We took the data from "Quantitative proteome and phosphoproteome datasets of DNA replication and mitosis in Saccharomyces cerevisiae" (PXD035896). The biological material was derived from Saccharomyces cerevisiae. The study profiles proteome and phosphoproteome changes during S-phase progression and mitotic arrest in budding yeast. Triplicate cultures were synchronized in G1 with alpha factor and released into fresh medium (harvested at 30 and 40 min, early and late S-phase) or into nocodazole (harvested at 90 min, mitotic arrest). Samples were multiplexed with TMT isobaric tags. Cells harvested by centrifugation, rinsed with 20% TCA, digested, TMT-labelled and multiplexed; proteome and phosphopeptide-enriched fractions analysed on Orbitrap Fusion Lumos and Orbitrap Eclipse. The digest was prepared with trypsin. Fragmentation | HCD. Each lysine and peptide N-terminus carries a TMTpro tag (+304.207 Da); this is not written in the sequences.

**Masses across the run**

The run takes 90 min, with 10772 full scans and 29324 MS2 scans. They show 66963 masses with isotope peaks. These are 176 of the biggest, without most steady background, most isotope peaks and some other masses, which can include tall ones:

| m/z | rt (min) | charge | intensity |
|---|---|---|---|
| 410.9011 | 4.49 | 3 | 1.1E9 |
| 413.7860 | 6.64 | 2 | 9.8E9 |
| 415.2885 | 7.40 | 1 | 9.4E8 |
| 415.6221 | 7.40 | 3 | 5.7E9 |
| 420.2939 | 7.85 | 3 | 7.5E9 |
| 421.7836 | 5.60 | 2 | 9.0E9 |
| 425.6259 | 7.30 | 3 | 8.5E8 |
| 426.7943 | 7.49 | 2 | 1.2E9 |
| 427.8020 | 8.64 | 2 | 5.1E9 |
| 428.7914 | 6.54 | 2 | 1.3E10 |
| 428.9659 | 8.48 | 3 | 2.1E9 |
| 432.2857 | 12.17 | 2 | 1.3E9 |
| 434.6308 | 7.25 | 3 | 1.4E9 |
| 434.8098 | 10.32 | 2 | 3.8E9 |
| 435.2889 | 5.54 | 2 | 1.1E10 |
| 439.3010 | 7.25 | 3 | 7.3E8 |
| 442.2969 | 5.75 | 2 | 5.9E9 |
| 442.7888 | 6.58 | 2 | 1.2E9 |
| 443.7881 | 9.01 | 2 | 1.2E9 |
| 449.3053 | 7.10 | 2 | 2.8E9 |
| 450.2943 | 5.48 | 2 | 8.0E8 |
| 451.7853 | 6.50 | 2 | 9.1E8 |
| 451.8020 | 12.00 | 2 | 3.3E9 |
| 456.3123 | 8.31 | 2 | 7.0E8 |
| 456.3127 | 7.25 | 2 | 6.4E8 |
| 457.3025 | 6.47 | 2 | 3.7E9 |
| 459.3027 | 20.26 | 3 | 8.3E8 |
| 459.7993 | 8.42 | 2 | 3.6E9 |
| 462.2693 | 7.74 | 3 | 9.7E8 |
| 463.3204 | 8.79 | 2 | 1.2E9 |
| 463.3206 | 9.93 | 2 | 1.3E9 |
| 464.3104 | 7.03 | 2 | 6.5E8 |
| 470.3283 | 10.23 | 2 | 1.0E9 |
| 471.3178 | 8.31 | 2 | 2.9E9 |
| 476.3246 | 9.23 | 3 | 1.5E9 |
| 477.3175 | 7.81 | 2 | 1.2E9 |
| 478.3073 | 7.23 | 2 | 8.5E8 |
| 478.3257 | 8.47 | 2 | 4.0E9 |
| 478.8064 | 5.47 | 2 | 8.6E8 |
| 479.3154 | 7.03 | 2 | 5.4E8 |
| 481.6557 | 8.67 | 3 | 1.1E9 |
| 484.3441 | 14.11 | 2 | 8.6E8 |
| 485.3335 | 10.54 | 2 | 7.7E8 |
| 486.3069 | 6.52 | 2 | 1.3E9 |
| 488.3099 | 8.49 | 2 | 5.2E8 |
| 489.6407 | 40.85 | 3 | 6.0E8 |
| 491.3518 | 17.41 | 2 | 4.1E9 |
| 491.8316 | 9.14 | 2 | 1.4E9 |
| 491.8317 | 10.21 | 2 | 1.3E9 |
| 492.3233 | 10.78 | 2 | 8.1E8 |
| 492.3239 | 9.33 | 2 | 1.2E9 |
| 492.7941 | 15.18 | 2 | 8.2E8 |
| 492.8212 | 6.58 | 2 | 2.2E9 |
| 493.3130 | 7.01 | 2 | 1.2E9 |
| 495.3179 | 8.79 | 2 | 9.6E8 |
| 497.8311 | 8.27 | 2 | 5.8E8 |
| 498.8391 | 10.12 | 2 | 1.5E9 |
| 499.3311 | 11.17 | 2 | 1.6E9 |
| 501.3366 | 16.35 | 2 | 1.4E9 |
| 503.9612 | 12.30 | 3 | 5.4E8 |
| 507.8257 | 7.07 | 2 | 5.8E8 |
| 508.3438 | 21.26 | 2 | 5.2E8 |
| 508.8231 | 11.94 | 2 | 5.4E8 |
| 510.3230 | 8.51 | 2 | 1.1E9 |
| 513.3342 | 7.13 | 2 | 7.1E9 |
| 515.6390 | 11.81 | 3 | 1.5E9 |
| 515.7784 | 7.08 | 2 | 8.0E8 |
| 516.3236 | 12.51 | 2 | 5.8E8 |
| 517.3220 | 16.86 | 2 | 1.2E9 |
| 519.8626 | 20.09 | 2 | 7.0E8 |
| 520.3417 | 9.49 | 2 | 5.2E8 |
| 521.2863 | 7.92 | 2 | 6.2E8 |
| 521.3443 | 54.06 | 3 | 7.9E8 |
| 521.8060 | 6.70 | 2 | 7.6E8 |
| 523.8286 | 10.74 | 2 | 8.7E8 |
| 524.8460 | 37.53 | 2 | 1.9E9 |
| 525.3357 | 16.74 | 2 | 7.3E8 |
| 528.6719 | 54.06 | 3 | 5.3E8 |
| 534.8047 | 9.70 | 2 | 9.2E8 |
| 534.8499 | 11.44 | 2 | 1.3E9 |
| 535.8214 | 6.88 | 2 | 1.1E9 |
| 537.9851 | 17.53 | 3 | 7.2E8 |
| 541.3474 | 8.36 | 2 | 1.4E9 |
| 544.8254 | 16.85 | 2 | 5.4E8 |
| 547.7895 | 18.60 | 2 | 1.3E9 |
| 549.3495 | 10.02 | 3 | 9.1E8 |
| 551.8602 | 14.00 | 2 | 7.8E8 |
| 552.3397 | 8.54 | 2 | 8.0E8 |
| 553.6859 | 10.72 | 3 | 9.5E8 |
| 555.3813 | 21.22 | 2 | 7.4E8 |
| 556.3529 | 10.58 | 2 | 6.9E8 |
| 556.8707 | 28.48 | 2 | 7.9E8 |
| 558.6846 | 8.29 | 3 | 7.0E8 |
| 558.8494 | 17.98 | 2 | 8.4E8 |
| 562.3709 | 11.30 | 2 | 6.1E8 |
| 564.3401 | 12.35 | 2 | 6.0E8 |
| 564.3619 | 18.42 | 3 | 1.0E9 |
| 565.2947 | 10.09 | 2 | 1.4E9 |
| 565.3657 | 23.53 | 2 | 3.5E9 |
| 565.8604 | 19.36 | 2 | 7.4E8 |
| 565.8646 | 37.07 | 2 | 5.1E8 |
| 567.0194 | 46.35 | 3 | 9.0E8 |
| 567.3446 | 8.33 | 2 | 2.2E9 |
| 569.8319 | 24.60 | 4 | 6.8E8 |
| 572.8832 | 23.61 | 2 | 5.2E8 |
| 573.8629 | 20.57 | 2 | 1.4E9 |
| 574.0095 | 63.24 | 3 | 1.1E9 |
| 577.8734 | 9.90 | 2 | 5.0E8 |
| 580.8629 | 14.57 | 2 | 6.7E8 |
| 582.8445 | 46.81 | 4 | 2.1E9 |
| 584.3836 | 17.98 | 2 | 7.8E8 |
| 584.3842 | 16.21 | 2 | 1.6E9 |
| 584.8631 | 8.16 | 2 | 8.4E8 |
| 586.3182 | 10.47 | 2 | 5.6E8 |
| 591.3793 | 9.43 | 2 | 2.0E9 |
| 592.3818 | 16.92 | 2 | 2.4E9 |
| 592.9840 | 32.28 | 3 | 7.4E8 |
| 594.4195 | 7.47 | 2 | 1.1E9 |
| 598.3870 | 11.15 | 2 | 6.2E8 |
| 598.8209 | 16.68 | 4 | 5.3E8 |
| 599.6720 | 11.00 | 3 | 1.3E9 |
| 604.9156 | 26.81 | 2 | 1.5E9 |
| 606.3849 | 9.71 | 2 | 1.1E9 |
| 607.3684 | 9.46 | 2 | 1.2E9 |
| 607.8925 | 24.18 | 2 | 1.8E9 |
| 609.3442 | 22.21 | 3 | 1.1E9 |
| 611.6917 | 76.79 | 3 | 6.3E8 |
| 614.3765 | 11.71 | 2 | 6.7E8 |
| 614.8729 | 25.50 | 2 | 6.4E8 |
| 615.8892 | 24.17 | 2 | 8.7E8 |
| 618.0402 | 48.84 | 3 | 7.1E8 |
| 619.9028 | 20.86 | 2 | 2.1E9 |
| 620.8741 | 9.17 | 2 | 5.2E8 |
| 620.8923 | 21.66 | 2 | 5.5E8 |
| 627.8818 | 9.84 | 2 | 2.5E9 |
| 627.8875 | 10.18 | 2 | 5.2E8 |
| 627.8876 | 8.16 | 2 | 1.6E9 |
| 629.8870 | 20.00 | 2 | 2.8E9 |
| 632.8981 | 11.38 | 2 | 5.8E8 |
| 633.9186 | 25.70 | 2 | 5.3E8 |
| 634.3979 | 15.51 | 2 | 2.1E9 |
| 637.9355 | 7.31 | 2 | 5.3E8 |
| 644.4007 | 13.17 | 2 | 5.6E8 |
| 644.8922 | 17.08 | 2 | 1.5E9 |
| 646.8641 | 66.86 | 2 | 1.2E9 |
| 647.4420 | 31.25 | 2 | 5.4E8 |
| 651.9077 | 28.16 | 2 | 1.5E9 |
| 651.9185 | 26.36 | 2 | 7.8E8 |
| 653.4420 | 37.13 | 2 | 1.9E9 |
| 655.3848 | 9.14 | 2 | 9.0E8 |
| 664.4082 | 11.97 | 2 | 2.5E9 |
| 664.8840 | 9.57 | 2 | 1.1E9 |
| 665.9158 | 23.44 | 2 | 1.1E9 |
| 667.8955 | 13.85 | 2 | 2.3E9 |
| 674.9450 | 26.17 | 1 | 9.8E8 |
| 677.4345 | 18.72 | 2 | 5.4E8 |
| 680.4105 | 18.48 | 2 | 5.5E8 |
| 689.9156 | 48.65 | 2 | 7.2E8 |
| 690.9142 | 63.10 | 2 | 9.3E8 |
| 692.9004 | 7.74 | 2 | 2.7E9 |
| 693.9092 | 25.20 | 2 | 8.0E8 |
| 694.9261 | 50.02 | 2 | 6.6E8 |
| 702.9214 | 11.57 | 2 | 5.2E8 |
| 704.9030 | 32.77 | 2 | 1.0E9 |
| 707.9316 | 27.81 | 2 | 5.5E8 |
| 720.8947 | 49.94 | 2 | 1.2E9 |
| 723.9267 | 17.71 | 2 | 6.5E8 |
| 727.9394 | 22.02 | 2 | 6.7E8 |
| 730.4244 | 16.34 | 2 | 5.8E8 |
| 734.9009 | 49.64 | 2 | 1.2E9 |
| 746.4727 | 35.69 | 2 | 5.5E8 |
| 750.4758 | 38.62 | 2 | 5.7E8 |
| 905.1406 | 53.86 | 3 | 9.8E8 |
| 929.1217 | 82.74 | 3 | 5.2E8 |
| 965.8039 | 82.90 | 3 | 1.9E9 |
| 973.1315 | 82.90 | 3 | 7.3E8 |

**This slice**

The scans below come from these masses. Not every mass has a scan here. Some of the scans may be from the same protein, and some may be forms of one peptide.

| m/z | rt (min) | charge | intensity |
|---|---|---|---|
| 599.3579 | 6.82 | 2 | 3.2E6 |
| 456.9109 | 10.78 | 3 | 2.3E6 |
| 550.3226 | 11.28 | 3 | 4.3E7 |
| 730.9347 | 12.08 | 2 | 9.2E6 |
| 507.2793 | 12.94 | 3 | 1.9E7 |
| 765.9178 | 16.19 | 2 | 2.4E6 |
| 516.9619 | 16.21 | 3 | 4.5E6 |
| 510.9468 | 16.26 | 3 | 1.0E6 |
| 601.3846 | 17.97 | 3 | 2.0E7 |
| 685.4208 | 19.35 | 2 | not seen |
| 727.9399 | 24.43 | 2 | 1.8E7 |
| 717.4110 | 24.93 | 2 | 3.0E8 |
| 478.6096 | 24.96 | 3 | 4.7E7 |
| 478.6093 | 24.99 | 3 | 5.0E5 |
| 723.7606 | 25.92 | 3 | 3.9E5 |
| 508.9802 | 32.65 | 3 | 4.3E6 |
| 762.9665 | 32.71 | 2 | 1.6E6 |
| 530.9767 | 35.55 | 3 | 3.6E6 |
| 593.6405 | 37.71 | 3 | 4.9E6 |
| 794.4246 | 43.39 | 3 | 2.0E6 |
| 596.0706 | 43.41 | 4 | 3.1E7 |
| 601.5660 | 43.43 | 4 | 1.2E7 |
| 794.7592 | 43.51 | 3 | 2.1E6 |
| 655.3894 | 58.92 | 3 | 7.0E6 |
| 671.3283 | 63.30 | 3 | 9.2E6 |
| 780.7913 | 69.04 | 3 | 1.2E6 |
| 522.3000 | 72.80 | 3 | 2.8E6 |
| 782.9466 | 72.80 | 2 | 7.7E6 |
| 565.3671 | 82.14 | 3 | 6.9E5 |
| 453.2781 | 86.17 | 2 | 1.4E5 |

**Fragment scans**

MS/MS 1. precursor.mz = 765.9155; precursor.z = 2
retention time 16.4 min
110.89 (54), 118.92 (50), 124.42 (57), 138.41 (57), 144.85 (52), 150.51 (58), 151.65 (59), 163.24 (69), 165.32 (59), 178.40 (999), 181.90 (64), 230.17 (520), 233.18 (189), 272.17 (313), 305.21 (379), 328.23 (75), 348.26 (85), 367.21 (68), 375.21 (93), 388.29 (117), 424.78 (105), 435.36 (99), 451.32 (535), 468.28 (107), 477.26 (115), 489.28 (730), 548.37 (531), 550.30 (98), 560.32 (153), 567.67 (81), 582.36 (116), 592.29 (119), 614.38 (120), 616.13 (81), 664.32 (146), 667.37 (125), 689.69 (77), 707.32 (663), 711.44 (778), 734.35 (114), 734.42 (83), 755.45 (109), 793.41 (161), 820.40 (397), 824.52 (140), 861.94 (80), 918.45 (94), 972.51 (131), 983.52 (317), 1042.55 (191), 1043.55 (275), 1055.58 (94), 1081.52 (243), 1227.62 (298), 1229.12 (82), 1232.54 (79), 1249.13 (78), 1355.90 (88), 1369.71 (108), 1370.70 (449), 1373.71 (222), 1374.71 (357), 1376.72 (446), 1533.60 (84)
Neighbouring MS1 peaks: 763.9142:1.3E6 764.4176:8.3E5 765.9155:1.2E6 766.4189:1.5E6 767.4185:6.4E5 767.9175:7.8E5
ID: GDDDIPYK [98%]
From: Something about silencing protein 10 (SAS10, Q12136)
Fragment ions: intact tag at 305.21; y1 at 451.32; b2 at 477.26; b3 at 592.29; y2 at 614.38; b4 at 707.32; y3 at 711.44; b5 at 820.40; y4 at 824.52

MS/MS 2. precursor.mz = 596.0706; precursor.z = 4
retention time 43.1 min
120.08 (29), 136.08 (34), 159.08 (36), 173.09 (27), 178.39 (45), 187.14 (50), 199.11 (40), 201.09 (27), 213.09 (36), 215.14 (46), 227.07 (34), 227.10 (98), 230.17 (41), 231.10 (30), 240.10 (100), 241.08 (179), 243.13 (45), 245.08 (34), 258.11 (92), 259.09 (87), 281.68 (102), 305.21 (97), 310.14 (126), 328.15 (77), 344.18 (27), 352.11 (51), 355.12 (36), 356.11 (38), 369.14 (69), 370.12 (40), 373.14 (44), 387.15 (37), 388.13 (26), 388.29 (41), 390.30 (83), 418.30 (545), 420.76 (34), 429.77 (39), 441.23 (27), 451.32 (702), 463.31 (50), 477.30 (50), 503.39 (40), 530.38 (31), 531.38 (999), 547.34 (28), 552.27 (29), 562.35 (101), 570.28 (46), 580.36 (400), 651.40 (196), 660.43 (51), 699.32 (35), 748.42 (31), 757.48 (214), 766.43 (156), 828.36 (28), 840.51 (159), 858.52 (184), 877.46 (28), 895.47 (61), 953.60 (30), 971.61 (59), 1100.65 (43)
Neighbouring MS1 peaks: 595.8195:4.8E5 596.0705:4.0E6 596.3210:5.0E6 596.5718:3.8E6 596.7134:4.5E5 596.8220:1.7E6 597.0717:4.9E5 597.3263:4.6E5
ID: IIPETLEEEQEDAEK [99%]
From: Uncharacterized protein YLR257W (YLR257W, Q06146)
Fragment ions: internal-AE-CO at 173.09; internal-TL-CO at 187.14; internal-PE-CO at 199.11; internal-AE at 201.09; internal-ET-H2O at 213.09; internal-TL at 215.14; internal-ED-H2O at 227.07; internal-PE at 227.10; internal-ET at 231.10; internal-EQ-H2O at 240.10; internal-EE-H2O at 241.08; internal-LE at 243.13; internal-ED at 245.08; internal-EQ at 258.11; internal-EE at 259.09; y2-H2O++ at 281.68; intact tag at 305.21; internal-PET-H2O at 310.14; internal-PET at 328.15; internal-ETL at 344.18; internal-QED-H2O at 355.12; internal-EEQ-H2O at 369.14; internal-EEE-H2O at 370.12; internal-QED at 373.14; internal-EEQ at 387.15; internal-EEE at 388.13; a1 at 390.30; b1 at 418.30; internal-IPET at 441.23; y1 at 451.32; a2 at 503.39; b2 at 531.38; y2-H2O at 562.35; internal-PETLE at 570.28; y2 at 580.36; y3 at 651.40; internal-PETLEE at 699.32; y4-H2O at 748.42; b4 at 757.48; y4 at 766.43; b5-H2O at 840.51; b5 at 858.52; y5-H2O at 877.46; y5 at 895.47; b6-H2O at 953.60; b6 at 971.61; b7 at 1100.65

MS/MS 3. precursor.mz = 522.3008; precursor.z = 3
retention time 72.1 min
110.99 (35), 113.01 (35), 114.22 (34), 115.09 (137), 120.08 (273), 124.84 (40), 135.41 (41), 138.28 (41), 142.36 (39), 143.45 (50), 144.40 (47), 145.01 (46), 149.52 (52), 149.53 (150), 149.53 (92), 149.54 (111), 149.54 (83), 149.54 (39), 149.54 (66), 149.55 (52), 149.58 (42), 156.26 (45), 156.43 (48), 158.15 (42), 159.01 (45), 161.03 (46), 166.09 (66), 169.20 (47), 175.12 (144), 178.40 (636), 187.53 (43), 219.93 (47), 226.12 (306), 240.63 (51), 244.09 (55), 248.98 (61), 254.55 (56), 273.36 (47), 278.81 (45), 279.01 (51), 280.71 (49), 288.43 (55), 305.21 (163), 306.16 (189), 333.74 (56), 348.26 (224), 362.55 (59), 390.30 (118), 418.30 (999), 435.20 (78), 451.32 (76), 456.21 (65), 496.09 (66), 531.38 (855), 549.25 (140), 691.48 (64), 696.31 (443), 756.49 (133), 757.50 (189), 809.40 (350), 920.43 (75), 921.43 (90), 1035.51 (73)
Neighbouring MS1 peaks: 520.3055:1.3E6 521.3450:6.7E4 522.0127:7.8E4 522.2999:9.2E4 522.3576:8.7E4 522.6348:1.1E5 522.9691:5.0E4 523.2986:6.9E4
ID: LIPQIFNEMR [98%]
From: DASH complex subunit DUO1 (DUO1, P53168)
Fragment ions: immonium F at 120.08; y1 at 175.12; internal-PQ at 226.12; internal-NE at 244.09; intact tag at 305.21; y2 at 306.16; a1 at 390.30; b1 at 418.30; y3 at 435.20; b2 at 531.38; y4 at 549.25; y5 at 696.31; b4 at 756.49; y6 at 809.40; y7-NH3 at 920.43

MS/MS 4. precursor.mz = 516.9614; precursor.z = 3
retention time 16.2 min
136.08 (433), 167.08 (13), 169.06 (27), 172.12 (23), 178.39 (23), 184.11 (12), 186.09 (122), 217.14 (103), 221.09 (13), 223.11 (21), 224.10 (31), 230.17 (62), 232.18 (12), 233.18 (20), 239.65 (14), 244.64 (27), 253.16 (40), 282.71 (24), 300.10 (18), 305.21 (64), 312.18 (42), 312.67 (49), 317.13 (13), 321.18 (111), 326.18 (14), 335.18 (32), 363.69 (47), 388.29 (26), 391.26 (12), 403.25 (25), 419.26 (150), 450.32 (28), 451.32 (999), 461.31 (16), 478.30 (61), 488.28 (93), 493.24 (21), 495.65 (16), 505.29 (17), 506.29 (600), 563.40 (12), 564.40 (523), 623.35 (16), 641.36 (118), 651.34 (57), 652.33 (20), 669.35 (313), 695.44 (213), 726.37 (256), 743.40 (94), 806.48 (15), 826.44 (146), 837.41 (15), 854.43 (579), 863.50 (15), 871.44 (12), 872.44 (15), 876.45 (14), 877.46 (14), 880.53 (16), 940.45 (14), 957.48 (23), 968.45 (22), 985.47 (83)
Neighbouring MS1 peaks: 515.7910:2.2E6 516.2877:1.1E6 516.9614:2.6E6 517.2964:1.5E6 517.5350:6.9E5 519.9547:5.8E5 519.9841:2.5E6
ID: NSYGQMIK [99%]
From: Uncharacterized protein YLR257W (YLR257W, Q06146)
Fragment ions: immonium Y at 136.08; internal-GQ at 186.09; internal-YG at 221.09; y2++ at 282.71; intact tag at 305.21; internal-GQM at 317.13; a1 at 391.26; b1 at 419.26; y1 at 451.32; a2 at 478.30; b2-H2O at 488.28; b2 at 506.29; y2 at 564.40; a3 at 641.36; b3-H2O at 651.34; b3-NH3 at 652.33; b3 at 669.35; y3 at 695.44; b4 at 726.37; y4-NH3 at 806.48; a5 at 826.44; b5-NH3 at 837.41; b5 at 854.43; y5-NH3 at 863.50; y5 at 880.53; a6 at 957.48; b6-NH3 at 968.45; b6 at 985.47

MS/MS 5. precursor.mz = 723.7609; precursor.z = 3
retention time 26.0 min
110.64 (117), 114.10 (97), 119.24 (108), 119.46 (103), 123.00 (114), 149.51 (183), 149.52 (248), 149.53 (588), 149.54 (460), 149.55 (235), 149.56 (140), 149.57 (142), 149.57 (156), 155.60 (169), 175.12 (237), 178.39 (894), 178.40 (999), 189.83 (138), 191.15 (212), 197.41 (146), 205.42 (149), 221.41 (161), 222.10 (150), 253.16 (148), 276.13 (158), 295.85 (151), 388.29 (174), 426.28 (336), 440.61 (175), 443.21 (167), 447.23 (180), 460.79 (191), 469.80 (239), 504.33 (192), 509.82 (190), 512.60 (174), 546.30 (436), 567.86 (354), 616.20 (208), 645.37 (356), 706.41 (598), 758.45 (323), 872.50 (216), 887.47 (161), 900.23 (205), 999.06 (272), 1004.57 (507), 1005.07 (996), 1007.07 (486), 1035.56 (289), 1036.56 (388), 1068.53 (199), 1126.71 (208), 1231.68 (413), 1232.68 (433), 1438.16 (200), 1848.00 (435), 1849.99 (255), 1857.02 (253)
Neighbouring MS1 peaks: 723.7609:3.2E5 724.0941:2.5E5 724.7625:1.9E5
ID: KNSPVYNIVVANSR [99%]
From: Small ribosomal subunit protein bS16m (MRPS16, Q02608)
Fragment ions: y1 at 175.12; b2++ at 426.28; y4 at 447.23; b3-H2O++ at 460.79; b3++ at 469.80; y5 at 546.30; b5++ at 567.86; y6 at 645.37; b7++ at 706.41; y7 at 758.45; y8 at 872.50; y9 at 1035.56; y11 at 1231.68; y11 isotope at 1232.68

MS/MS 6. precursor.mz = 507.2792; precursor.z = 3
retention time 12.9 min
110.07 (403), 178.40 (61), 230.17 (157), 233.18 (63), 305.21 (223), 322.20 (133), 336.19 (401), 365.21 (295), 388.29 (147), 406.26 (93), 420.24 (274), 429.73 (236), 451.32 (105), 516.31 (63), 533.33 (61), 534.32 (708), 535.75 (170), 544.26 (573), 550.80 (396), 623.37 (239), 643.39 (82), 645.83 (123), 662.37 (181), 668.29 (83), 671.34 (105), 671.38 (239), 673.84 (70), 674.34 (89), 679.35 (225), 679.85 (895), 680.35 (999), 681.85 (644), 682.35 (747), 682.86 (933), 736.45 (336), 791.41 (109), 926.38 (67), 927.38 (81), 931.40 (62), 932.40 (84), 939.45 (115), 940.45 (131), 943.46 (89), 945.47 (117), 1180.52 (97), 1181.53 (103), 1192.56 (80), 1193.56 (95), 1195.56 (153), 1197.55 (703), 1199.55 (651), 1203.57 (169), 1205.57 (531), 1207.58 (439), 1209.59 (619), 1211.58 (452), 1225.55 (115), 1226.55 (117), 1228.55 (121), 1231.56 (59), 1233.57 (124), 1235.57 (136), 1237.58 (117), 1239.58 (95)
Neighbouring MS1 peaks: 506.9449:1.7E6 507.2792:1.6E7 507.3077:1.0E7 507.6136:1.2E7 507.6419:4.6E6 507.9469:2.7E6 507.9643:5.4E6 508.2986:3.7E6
ID: no peptide assigned

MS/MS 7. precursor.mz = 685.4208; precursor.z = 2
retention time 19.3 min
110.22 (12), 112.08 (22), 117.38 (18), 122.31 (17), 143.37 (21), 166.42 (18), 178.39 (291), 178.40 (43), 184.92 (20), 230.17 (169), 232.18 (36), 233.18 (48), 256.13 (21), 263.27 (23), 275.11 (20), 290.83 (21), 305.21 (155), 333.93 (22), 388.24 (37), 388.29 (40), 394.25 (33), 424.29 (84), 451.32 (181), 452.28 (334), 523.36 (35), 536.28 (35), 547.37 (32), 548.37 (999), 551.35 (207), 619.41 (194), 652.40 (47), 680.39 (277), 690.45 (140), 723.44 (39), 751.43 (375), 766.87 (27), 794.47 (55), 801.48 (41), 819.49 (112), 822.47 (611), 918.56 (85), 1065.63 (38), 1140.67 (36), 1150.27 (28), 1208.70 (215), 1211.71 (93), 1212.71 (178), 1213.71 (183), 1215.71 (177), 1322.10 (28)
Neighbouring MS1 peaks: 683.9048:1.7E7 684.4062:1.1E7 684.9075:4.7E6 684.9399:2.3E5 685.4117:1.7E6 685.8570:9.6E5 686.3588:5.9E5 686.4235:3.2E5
ID: FVEAAPK [99%]
From: Large ribosomal subunit protein bL12m (MNP1, P53163)
Fragment ions: intact tag at 305.21; a1 at 424.29; y1 at 451.32; b1 at 452.28; a2 at 523.36; y2 at 548.37; b2 at 551.35; y3 at 619.41; a3 at 652.40; b3 at 680.39; y4 at 690.45; a4 at 723.44; b4 at 751.43; a5 at 794.47; y5-H2O at 801.48; y5 at 819.49; b5 at 822.47; y6 at 918.56

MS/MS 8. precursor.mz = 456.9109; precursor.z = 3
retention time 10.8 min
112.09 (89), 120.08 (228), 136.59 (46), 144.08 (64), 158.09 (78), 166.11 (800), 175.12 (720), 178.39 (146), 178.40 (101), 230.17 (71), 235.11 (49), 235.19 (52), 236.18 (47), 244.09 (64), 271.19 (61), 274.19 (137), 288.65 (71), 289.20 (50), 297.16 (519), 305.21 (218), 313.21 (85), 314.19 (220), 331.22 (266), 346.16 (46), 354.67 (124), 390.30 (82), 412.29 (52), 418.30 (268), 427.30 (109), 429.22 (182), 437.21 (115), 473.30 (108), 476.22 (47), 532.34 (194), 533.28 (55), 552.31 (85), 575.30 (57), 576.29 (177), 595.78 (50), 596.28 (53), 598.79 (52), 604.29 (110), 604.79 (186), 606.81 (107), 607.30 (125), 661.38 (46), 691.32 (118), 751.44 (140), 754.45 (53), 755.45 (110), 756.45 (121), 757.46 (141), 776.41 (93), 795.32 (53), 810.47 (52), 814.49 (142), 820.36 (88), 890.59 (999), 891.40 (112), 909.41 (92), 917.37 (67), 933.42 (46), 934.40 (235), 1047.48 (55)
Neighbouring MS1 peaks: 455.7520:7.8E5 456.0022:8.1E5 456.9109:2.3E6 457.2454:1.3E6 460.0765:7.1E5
ID: LNEDFDRR [99%]
From: UDP-N-acetylglucosamine pyrophosphorylase (QRI1, P43123)
Fragment ions: immonium R-NH3 at 112.09; immonium F at 120.08; y1-NH3 at 158.09; y2++ at 166.11; y1 at 175.12; internal-NE at 244.09; y4-NH3++ at 288.65; y4++ at 297.16; intact tag at 305.21; y2-H2O at 313.21; y2-NH3 at 314.19; y2 at 331.22; y5-NH3++ at 346.16; y5++ at 354.67; a1 at 390.30; b1 at 418.30; y3-NH3 at 429.22; y7++ at 476.22; b2 at 532.34; y4-H2O at 575.30; y4-NH3 at 576.29; b3 at 661.38; y5-NH3 at 691.32; b4 at 776.41; y6-NH3 at 820.36; y7-H2O at 933.42; y7-NH3 at 934.40

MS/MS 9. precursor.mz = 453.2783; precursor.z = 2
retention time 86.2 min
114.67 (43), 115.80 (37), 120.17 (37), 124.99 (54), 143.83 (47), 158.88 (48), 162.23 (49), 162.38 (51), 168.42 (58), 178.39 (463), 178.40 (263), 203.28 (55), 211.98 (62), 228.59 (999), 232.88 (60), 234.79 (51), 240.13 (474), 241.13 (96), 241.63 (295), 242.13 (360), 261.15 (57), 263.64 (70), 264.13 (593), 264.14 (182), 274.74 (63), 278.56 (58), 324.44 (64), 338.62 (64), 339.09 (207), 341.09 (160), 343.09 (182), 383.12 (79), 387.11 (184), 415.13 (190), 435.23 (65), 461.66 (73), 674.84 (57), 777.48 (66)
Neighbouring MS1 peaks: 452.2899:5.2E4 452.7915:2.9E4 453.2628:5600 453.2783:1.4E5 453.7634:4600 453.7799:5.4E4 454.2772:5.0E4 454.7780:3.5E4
ID: no confident match

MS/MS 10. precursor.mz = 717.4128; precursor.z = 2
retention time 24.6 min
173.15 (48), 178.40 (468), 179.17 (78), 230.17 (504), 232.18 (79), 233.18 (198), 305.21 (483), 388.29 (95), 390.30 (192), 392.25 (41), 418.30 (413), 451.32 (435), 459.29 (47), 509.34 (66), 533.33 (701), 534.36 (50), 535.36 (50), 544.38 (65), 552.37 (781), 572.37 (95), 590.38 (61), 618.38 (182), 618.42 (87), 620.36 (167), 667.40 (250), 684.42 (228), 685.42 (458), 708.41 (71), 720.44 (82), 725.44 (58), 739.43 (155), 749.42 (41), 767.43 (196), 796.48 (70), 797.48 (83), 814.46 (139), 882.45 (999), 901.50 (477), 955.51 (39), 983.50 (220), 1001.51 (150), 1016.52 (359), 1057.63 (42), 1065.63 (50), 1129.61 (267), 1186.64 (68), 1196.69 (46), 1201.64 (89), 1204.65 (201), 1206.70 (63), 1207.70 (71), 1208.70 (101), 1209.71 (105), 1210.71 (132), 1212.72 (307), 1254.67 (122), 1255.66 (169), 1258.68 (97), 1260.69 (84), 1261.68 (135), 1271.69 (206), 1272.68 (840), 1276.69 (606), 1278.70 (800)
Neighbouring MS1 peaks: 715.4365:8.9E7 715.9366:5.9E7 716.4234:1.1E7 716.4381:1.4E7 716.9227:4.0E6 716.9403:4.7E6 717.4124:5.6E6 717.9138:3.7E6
ID: LDSFDTK [99%]
From: Large ribosomal subunit protein bL12m (MNP1, P53163)
Fragment ions: intact tag at 305.21; a1 at 390.30; b1 at 418.30; y1 at 451.32; b2 at 533.33; y2-H2O at 534.36; y2 at 552.37; b3 at 620.36; y3 at 667.40; p-H2O++ at 708.41; a4 at 739.43; b4-H2O at 749.42; b4 at 767.43; y4 at 814.46; b5 at 882.45; y5 at 901.50; a6 at 955.51; b6 at 983.50; y6 at 1016.52

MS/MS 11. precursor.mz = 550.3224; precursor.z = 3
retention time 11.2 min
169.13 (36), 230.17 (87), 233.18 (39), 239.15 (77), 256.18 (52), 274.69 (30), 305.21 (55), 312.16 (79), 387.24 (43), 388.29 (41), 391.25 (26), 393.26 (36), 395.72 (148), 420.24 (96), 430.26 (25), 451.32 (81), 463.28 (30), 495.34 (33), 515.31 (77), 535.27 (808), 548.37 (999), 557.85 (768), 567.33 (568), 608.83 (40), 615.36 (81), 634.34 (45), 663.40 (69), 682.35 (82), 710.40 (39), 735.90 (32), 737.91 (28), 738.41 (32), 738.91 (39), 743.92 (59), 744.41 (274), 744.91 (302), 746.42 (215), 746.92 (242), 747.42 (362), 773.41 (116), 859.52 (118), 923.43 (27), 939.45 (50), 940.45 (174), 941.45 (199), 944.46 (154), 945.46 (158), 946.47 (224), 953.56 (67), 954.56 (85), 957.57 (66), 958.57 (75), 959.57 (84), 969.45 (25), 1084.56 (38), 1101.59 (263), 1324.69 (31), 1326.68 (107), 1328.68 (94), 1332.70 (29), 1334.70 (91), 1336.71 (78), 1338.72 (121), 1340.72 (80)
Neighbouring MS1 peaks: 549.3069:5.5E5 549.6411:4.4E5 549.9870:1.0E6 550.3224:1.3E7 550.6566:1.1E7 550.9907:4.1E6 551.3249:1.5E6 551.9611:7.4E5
ID: DDVRPVDPK [99%]
From: Large ribosomal subunit protein bL12m (MNP1, P53163)
Fragment ions: internal-VR at 256.18; y2++ at 274.69; intact tag at 305.21; internal-PVD at 312.16; b4++ at 395.72; b1 at 420.24; y5++ at 430.26; y1 at 451.32; b2 at 535.27; y2 at 548.37; y7++ at 557.85; y8++ at 615.36; b3 at 634.34; y3 at 663.40; b4-NH3 at 773.41; y5 at 859.52; b7-NH3 at 1084.56; b7 at 1101.59

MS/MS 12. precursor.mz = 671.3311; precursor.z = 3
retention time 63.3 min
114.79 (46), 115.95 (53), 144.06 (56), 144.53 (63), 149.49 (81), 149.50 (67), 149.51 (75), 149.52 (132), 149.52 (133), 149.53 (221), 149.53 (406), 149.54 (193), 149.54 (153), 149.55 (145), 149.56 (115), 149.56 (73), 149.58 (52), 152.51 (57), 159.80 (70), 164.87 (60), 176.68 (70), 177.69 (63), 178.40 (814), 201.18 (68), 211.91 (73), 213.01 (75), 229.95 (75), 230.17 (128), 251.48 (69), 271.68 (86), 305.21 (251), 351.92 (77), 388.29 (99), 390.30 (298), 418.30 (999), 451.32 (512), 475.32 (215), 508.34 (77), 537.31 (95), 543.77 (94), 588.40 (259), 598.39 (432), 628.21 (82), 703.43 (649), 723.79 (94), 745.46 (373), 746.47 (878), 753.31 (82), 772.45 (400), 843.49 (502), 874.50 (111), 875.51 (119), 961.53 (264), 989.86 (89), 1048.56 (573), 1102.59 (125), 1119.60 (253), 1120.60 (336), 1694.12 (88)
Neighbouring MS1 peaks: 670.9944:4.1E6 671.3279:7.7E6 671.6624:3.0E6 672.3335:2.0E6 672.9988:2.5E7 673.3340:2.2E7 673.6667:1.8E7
ID: unassigned

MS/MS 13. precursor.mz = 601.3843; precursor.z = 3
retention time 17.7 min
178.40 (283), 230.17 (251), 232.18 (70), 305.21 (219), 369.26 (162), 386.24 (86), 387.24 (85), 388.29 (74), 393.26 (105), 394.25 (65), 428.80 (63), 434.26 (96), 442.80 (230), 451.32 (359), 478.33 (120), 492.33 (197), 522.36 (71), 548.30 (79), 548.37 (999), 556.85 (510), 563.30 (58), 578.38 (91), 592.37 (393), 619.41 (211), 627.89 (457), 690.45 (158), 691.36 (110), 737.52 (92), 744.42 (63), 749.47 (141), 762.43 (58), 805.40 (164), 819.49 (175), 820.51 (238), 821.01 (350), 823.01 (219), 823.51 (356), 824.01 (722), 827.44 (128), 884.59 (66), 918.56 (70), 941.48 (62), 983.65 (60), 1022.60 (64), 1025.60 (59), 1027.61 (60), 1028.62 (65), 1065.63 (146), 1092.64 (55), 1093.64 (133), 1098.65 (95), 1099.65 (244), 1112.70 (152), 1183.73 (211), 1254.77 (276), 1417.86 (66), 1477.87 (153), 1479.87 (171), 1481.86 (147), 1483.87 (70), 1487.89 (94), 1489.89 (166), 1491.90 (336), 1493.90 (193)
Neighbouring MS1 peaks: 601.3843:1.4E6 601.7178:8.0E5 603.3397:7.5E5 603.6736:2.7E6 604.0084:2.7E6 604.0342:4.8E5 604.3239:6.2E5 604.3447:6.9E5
Compared with scan 7, this peptide measures about 432.30 Da heavier. Recurring here: scan 7's y1, y2, y3, y4, y5 and y6. Moved by the same mass: scan 7's b1 to 884.59 (b2 here), b2 to 983.65 (b3 here), b3 to 1112.70 (b4 here), b4 to 1183.73 (b5 here), b5 to 1254.77 (b6 here).
ID: KFVEAAPK [99%]
From: Large ribosomal subunit protein bL12m (MNP1, P53163)
Fragment ions: intact tag at 305.21; b1++ at 369.26; b2++ at 442.80; y1 at 451.32; b3++ at 492.33; y2 at 548.37; b4++ at 556.85; b5++ at 592.37; y3 at 619.41; b6++ at 627.89; y4 at 690.45; b1 at 737.52; y5 at 819.49; b2 at 884.59; y6 at 918.56; b3 at 983.65; y7 at 1065.63; b4 at 1112.70; b5 at 1183.73; b6 at 1254.77

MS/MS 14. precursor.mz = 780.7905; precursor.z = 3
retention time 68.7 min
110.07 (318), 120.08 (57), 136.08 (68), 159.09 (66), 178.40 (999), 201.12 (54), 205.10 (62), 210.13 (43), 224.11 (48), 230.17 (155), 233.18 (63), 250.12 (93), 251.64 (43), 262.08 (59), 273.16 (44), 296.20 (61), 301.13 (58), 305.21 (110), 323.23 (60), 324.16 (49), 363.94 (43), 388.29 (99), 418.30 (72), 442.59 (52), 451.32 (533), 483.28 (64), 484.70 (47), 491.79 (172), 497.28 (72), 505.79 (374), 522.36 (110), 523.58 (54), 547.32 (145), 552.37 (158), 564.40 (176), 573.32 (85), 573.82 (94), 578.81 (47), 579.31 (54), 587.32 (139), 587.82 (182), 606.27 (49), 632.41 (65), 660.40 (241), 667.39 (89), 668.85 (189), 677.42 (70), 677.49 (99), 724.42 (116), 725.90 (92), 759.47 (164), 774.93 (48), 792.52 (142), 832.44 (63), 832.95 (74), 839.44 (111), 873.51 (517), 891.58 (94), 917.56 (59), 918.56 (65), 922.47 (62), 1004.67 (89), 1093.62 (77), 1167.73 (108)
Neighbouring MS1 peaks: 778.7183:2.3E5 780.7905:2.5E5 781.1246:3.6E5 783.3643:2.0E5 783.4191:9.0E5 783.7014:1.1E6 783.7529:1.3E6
ID: AGNIVNHYYLVDLLK [99%]
From: UDP-N-acetylglucosamine pyrophosphorylase (QRI1, P43123)
Fragment ions: immonium H at 110.07; immonium Y at 136.08; internal-HY at 301.13; intact tag at 305.21; y1 at 451.32; b7-NH3++ at 497.28; b7++ at 505.79; b3 at 547.32; y2 at 564.40; b8-NH3++ at 578.81; b8-NH3++ isotope at 579.31; b8++ at 587.32; b8++ isotope at 587.82; a4 at 632.41; b4 at 660.40; b9++ at 668.85; y3 at 677.49; b5 at 759.47; b11++ at 774.93; y4 at 792.52; b12++ at 832.44; b12++ isotope at 832.95; b6 at 873.51; y5 at 891.58; y6 at 1004.67; y7 at 1167.73

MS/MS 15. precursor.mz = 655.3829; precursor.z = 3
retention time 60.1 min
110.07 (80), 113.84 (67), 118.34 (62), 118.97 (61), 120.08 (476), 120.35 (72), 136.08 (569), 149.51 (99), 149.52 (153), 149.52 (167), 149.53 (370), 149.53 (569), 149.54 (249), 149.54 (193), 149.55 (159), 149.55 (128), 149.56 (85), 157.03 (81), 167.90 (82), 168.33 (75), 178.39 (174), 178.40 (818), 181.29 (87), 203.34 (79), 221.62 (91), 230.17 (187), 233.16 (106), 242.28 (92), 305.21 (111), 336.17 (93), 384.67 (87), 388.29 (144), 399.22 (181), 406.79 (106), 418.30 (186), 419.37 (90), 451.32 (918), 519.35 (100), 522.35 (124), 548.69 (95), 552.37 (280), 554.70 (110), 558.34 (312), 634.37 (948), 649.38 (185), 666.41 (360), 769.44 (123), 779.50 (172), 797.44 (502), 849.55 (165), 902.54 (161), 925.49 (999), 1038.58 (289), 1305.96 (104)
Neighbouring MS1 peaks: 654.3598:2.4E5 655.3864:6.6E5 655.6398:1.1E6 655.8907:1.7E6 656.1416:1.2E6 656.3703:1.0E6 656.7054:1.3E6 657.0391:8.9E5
ID: LTDYQLFLNTK [99%]
From: Sorting assembly machinery 37 kDa subunit (SAM37, P50110)
Fragment ions: immonium F at 120.08; immonium Y at 136.08; intact tag at 305.21; b1 at 418.30; y1 at 451.32; b2 at 519.35; y2 at 552.37; b3 at 634.37; p-H2O+++ at 649.38; y3 at 666.41; a4 at 769.44; y4 at 779.50; b4 at 797.44; b5 at 925.49; b6 at 1038.58

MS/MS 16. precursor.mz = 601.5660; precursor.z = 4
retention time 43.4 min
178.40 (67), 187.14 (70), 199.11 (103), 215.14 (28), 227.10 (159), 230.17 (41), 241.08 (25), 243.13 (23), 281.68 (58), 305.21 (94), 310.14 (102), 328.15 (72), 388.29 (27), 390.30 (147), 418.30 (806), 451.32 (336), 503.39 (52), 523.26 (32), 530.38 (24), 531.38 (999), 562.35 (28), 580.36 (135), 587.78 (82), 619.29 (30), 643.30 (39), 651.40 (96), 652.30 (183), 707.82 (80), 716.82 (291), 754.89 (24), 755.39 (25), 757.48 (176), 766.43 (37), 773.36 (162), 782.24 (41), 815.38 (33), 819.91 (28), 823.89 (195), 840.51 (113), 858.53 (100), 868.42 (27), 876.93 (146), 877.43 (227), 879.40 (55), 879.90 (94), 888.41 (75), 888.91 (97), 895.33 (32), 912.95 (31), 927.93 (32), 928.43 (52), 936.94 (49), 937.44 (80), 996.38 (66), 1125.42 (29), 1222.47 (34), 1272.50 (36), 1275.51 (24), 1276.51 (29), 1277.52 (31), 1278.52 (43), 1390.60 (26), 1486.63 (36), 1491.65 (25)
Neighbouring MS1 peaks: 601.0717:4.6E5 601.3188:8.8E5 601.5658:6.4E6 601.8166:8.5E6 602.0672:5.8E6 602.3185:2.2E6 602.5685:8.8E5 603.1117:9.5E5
Against scan 2, the neutral mass is about 21.98 Da heavier. Shared peaks include scan 2's b1, b2, b4, b5, y1, y2, y3 and y4.
ID: IIPETLEEEQEDAEK with a sodium ion in place of a proton (+21.982 Da) (unlocalised) [90%]
From: Uncharacterized protein YLR257W (YLR257W, Q06146)
Fragment ions: internal-TL-CO at 187.14; internal-PE-CO at 199.11; internal-TL at 215.14; internal-PE at 227.10; internal-LE at 243.13; y2-H2O++ at 281.68; intact tag at 305.21; internal-PET-H2O at 310.14; internal-PET at 328.15; a1 at 390.30; b1 at 418.30; y1 at 451.32; a2 at 503.39; y6++ at 523.26; b2 at 531.38; y2-H2O at 562.35; y2 at 580.36; y7++ at 587.78; y8-H2O++ at 643.30; y3 at 651.40; y8++ at 652.30; y9-H2O++ at 707.82; y9++ at 716.82; b4 at 757.48; y4 at 766.43; y10++ at 773.36; y11++ at 823.89; b5-H2O at 840.51; b5 at 858.53; y12-H2O++ at 879.40; y12-NH3++ at 879.90; y12++ at 888.41; y12++ isotope at 888.91; y13-H2O++ at 927.93; y13-NH3++ at 928.43; y13++ at 936.94; y13++ isotope at 937.44

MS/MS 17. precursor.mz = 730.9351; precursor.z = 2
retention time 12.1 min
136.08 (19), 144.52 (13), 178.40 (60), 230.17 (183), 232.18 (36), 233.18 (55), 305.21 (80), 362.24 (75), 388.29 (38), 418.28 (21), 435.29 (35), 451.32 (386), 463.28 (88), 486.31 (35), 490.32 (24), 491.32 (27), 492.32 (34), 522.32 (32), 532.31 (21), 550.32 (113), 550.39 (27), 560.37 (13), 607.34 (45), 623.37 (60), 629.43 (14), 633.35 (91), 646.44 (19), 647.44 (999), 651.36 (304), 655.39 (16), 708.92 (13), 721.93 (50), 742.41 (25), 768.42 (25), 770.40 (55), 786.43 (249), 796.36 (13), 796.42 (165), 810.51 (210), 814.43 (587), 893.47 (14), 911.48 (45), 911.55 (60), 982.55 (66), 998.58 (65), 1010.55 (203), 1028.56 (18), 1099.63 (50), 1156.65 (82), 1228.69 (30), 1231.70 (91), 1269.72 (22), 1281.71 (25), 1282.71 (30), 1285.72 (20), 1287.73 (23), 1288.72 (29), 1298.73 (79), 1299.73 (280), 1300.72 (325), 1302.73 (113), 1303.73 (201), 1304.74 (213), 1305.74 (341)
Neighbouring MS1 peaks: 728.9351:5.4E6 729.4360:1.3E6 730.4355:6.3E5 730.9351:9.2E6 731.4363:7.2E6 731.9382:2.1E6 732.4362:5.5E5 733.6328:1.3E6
ID: GTSTYPVK [99%]
From: Adenosine kinase (ADO1, P47143)
Fragment ions: immonium Y at 136.08; intact tag at 305.21; b1 at 362.24; a2 at 435.29; y1 at 451.32; b2 at 463.28; a3 at 522.32; b3-H2O at 532.31; b3 at 550.32; y2 at 550.39; a4 at 623.37; y3-H2O at 629.43; b4-H2O at 633.35; y3 at 647.44; b4 at 651.36; p-H2O++ at 721.93; a5 at 786.43; b5-H2O at 796.42; y4 at 810.51; b5 at 814.43; b6-H2O at 893.47; b6 at 911.48; y5 at 911.55; a7 at 982.55; y6 at 998.58; b7 at 1010.55; y7 at 1099.63

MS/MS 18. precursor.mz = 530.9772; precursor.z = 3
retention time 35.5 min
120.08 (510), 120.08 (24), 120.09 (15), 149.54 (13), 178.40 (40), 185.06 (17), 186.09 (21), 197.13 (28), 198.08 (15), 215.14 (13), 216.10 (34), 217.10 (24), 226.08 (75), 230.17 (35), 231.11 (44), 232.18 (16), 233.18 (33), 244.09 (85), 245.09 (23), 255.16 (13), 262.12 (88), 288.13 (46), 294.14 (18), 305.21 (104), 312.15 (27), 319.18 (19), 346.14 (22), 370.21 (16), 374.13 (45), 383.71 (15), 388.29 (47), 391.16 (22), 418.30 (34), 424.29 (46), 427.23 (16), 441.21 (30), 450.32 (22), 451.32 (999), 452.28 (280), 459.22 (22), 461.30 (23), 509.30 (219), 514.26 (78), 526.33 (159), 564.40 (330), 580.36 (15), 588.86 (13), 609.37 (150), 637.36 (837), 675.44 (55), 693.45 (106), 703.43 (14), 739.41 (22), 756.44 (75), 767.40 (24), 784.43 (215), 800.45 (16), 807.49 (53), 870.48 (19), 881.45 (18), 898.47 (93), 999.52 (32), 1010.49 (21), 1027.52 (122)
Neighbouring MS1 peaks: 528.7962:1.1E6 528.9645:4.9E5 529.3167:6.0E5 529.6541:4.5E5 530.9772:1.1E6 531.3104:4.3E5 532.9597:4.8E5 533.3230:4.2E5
ID: FGQFNEIK [99%]
From: Peroxiredoxin PRX1, mitochondrial (PRX1, P34227)
Fragment ions: immonium F at 120.08; internal-GQ at 186.09; internal-NE-CO at 216.10; internal-NE-H2O at 226.08; internal-NE at 244.09; internal-FN at 262.12; intact tag at 305.21; internal-FNE at 391.16; a1 at 424.29; y1 at 451.32; b1 at 452.28; b2 at 509.30; y2 at 564.40; a3 at 609.37; b3 at 637.36; y3-H2O at 675.44; y3 at 693.45; a4 at 756.44; b4-NH3 at 767.40; b4 at 784.43; y4 at 807.49; a5 at 870.48; b5-NH3 at 881.45; b5 at 898.47; a6 at 999.52; b6-NH3 at 1010.49; b6 at 1027.52

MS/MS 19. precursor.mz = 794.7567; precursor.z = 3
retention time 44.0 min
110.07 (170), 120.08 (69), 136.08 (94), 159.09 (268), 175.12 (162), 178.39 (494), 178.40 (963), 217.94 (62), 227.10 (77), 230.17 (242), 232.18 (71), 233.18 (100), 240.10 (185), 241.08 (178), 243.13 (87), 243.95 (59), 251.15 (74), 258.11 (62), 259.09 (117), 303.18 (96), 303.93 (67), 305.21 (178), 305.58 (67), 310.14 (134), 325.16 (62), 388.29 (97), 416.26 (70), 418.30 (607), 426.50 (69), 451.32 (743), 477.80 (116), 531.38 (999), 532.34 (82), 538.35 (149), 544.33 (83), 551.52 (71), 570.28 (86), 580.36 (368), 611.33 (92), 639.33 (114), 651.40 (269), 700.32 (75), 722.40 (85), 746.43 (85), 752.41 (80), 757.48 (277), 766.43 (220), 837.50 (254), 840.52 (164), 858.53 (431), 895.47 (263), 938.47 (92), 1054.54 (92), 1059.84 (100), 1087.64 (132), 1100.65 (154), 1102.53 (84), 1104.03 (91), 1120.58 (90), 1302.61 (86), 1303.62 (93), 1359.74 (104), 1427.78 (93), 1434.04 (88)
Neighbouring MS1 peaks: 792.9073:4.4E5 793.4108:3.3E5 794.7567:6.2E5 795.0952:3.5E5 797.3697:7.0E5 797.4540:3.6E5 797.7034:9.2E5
ID: IIPETLEEEQEDAEK selected as M+1 [98%]
From: Uncharacterized protein YLR257W (YLR257W, Q06146)
Fragment ions: intact tag at 305.21; b1 at 418.30; y1 at 451.32; b2 at 531.38; internal-PETLE at 570.28; y2 at 580.36; y3 at 651.40; b4 at 757.48; y4 at 766.43; b5-H2O at 840.52; b5 at 858.53; y5 at 895.47; b7 at 1100.65

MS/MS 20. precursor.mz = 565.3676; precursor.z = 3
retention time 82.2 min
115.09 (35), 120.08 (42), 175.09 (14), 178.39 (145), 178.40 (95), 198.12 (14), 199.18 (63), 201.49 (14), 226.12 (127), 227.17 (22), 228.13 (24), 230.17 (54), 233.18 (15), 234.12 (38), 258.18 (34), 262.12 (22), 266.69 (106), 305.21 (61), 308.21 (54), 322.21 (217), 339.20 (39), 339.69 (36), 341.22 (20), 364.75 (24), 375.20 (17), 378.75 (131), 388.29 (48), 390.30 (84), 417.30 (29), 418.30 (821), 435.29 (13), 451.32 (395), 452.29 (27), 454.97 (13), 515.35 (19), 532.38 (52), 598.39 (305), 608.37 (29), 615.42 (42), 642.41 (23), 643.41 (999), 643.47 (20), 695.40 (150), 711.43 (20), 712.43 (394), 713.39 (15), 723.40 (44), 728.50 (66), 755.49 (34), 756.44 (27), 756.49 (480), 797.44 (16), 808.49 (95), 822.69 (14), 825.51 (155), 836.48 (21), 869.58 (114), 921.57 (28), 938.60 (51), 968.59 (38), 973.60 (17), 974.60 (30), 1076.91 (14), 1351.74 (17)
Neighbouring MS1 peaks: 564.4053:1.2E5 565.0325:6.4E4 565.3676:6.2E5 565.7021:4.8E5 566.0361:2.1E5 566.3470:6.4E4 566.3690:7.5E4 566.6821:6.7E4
ID: IPQILLNFK [99%]
From: Vacuolar lysine transporter YPQ1 (YPQ1, Q12010)
Fragment ions: immonium F at 120.08; internal-PQ-CO at 198.12; internal-IL-CO at 199.18; internal-PQ at 226.12; internal-IL at 227.17; internal-LN at 228.13; internal-NF-CO at 234.12; internal-NF at 262.12; intact tag at 305.21; internal-PQI at 339.20; internal-LLN at 341.22; internal-LNF at 375.20; a1 at 390.30; b1 at 418.30; y1 at 451.32; internal-PQIL at 452.29; b2 at 515.35; y2 at 598.39; a3 at 615.42; b3 at 643.41; y3-NH3 at 695.40; y3 at 712.43; a4 at 728.50; b4 at 756.49; y4-NH3 at 808.49; y4 at 825.51; b5 at 869.58; y5-NH3 at 921.57; y5 at 938.60

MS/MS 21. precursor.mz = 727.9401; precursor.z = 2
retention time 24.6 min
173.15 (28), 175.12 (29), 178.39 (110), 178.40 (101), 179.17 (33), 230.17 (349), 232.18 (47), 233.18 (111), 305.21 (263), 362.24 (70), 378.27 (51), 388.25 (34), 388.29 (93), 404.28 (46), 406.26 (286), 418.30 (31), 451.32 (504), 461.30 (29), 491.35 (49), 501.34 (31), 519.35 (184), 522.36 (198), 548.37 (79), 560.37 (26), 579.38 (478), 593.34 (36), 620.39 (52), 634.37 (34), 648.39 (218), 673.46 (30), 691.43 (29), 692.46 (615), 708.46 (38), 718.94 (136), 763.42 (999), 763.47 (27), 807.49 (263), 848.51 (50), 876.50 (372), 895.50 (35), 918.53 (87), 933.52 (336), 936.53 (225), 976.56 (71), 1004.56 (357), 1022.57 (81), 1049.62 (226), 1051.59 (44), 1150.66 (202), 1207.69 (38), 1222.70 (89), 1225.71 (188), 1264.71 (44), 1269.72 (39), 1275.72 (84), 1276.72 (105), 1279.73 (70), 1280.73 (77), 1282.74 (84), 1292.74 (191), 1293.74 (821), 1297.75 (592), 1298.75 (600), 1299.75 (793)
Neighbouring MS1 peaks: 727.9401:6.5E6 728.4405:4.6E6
ID: TLEDLGAK [99%]
From: Large ribosomal subunit protein bL12m (MNP1, P53163)
Fragment ions: intact tag at 305.21; a1 at 378.27; b1 at 406.26; y1 at 451.32; a2 at 491.35; b2-H2O at 501.34; b2 at 519.35; y2 at 522.36; y3 at 579.38; a3 at 620.39; b3 at 648.39; y4 at 692.46; p-H2O++ at 718.94; b4 at 763.42; y5 at 807.49; a5 at 848.51; b5 at 876.50; y6-H2O at 918.53; b6 at 933.52; y6 at 936.53; a7 at 976.56; b7 at 1004.56; y7 at 1049.62

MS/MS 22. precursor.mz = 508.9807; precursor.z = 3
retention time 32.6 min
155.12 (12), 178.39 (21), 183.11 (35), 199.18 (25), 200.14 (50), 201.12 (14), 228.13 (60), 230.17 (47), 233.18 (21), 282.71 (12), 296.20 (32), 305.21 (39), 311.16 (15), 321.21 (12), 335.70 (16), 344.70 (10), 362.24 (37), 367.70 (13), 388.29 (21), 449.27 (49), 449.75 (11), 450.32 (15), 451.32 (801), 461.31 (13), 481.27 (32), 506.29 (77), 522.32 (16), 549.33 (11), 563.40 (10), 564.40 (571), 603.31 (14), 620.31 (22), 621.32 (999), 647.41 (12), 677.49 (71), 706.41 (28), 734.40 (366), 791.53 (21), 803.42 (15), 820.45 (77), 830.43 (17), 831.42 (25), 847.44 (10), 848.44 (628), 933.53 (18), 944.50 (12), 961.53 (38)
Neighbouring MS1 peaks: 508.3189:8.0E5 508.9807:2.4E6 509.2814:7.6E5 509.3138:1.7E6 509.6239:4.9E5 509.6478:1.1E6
ID: GSGDLNLLK [99%]
From: Pre-mRNA-splicing factor CWC25 (CWC25, P53854)
Fragment ions: internal-LN-CO at 200.14; internal-LN at 228.13; y2++ at 282.71; intact tag at 305.21; b1 at 362.24; b2 at 449.27; y1 at 451.32; b3 at 506.29; y2 at 564.40; b4-H2O at 603.31; b4 at 621.32; y3 at 677.49; a5 at 706.41; b5 at 734.40; y4 at 791.53; a6 at 820.45; b6-H2O at 830.43; b6-NH3 at 831.42; b6 at 848.44; a7 at 933.53; b7-NH3 at 944.50; b7 at 961.53

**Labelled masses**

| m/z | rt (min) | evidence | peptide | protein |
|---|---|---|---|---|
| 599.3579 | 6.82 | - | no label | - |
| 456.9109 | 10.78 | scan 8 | LNEDFDRR | QRI1 |
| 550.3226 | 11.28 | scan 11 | DDVRPVDPK | MNP1 |
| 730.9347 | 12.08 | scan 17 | GTSTYPVK | ADO1 |
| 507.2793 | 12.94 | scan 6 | no label | - |
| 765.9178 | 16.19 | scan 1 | GDDDIPYK | SAS10 |
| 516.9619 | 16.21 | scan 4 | NSYGQMIK | YLR257W |
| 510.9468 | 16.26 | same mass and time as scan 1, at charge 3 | GDDDIPYK | SAS10 |
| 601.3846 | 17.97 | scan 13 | KFVEAAPK | MNP1 |
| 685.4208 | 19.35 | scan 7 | FVEAAPK | MNP1 |
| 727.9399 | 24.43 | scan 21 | TLEDLGAK | MNP1 |
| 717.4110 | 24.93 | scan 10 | LDSFDTK | MNP1 |
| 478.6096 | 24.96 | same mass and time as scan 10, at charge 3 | LDSFDTK | MNP1 |
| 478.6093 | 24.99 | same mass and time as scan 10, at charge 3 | LDSFDTK | MNP1 |
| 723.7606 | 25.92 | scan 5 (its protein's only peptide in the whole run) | KNSPVYNIVVANSR | MRPS16 (rests on one peptide) |
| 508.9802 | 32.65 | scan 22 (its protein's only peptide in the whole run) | GSGDLNLLK | CWC25 (rests on one peptide) |
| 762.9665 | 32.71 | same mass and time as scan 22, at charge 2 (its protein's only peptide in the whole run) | GSGDLNLLK | CWC25 (rests on one peptide) |
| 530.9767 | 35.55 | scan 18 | FGQFNEIK | PRX1 |
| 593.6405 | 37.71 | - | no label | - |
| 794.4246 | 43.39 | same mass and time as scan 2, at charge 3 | IIPETLEEEQEDAEK | YLR257W |
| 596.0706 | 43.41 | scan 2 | IIPETLEEEQEDAEK | YLR257W |
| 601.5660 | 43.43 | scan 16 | IIPETLEEEQEDAEK and a sodium ion in place of a proton (+21.982 Da), position not fixed by the fragments | YLR257W |
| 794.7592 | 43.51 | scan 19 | IIPETLEEEQEDAEK selected as M+1 | YLR257W |
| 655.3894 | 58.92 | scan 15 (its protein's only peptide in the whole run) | LTDYQLFLNTK | SAM37 (rests on one peptide) |
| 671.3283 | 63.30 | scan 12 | no label | - |
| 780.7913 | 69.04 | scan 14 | AGNIVNHYYLVDLLK | QRI1 |
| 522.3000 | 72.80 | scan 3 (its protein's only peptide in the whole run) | LIPQIFNEMR | DUO1 (rests on one peptide) |
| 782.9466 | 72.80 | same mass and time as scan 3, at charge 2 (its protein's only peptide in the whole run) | LIPQIFNEMR | DUO1 (rests on one peptide) |
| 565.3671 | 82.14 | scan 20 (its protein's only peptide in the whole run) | IPQILLNFK | YPQ1 (rests on one peptide) |
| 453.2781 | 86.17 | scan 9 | no label | - |

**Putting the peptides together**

- Scans 2, 4, 16 and 19: 2 peptides of Uncharacterized protein YLR257W (YLR257W, Q06146). These scans cover residues 177-184 and 280-294 of its 321 residues.
- Scans 7, 10, 11, 13 and 21: 5 peptides of Large ribosomal subunit protein bL12m (MNP1, P53163). These scans cover residues 45-53, 131-137, 159-166 and 183-190 of its 194 residues.
- Scans 8 and 14: 2 peptides of UDP-N-acetylglucosamine pyrophosphorylase (QRI1, P43123). These scans cover residues 234-241 and 324-338 of its 477 residues.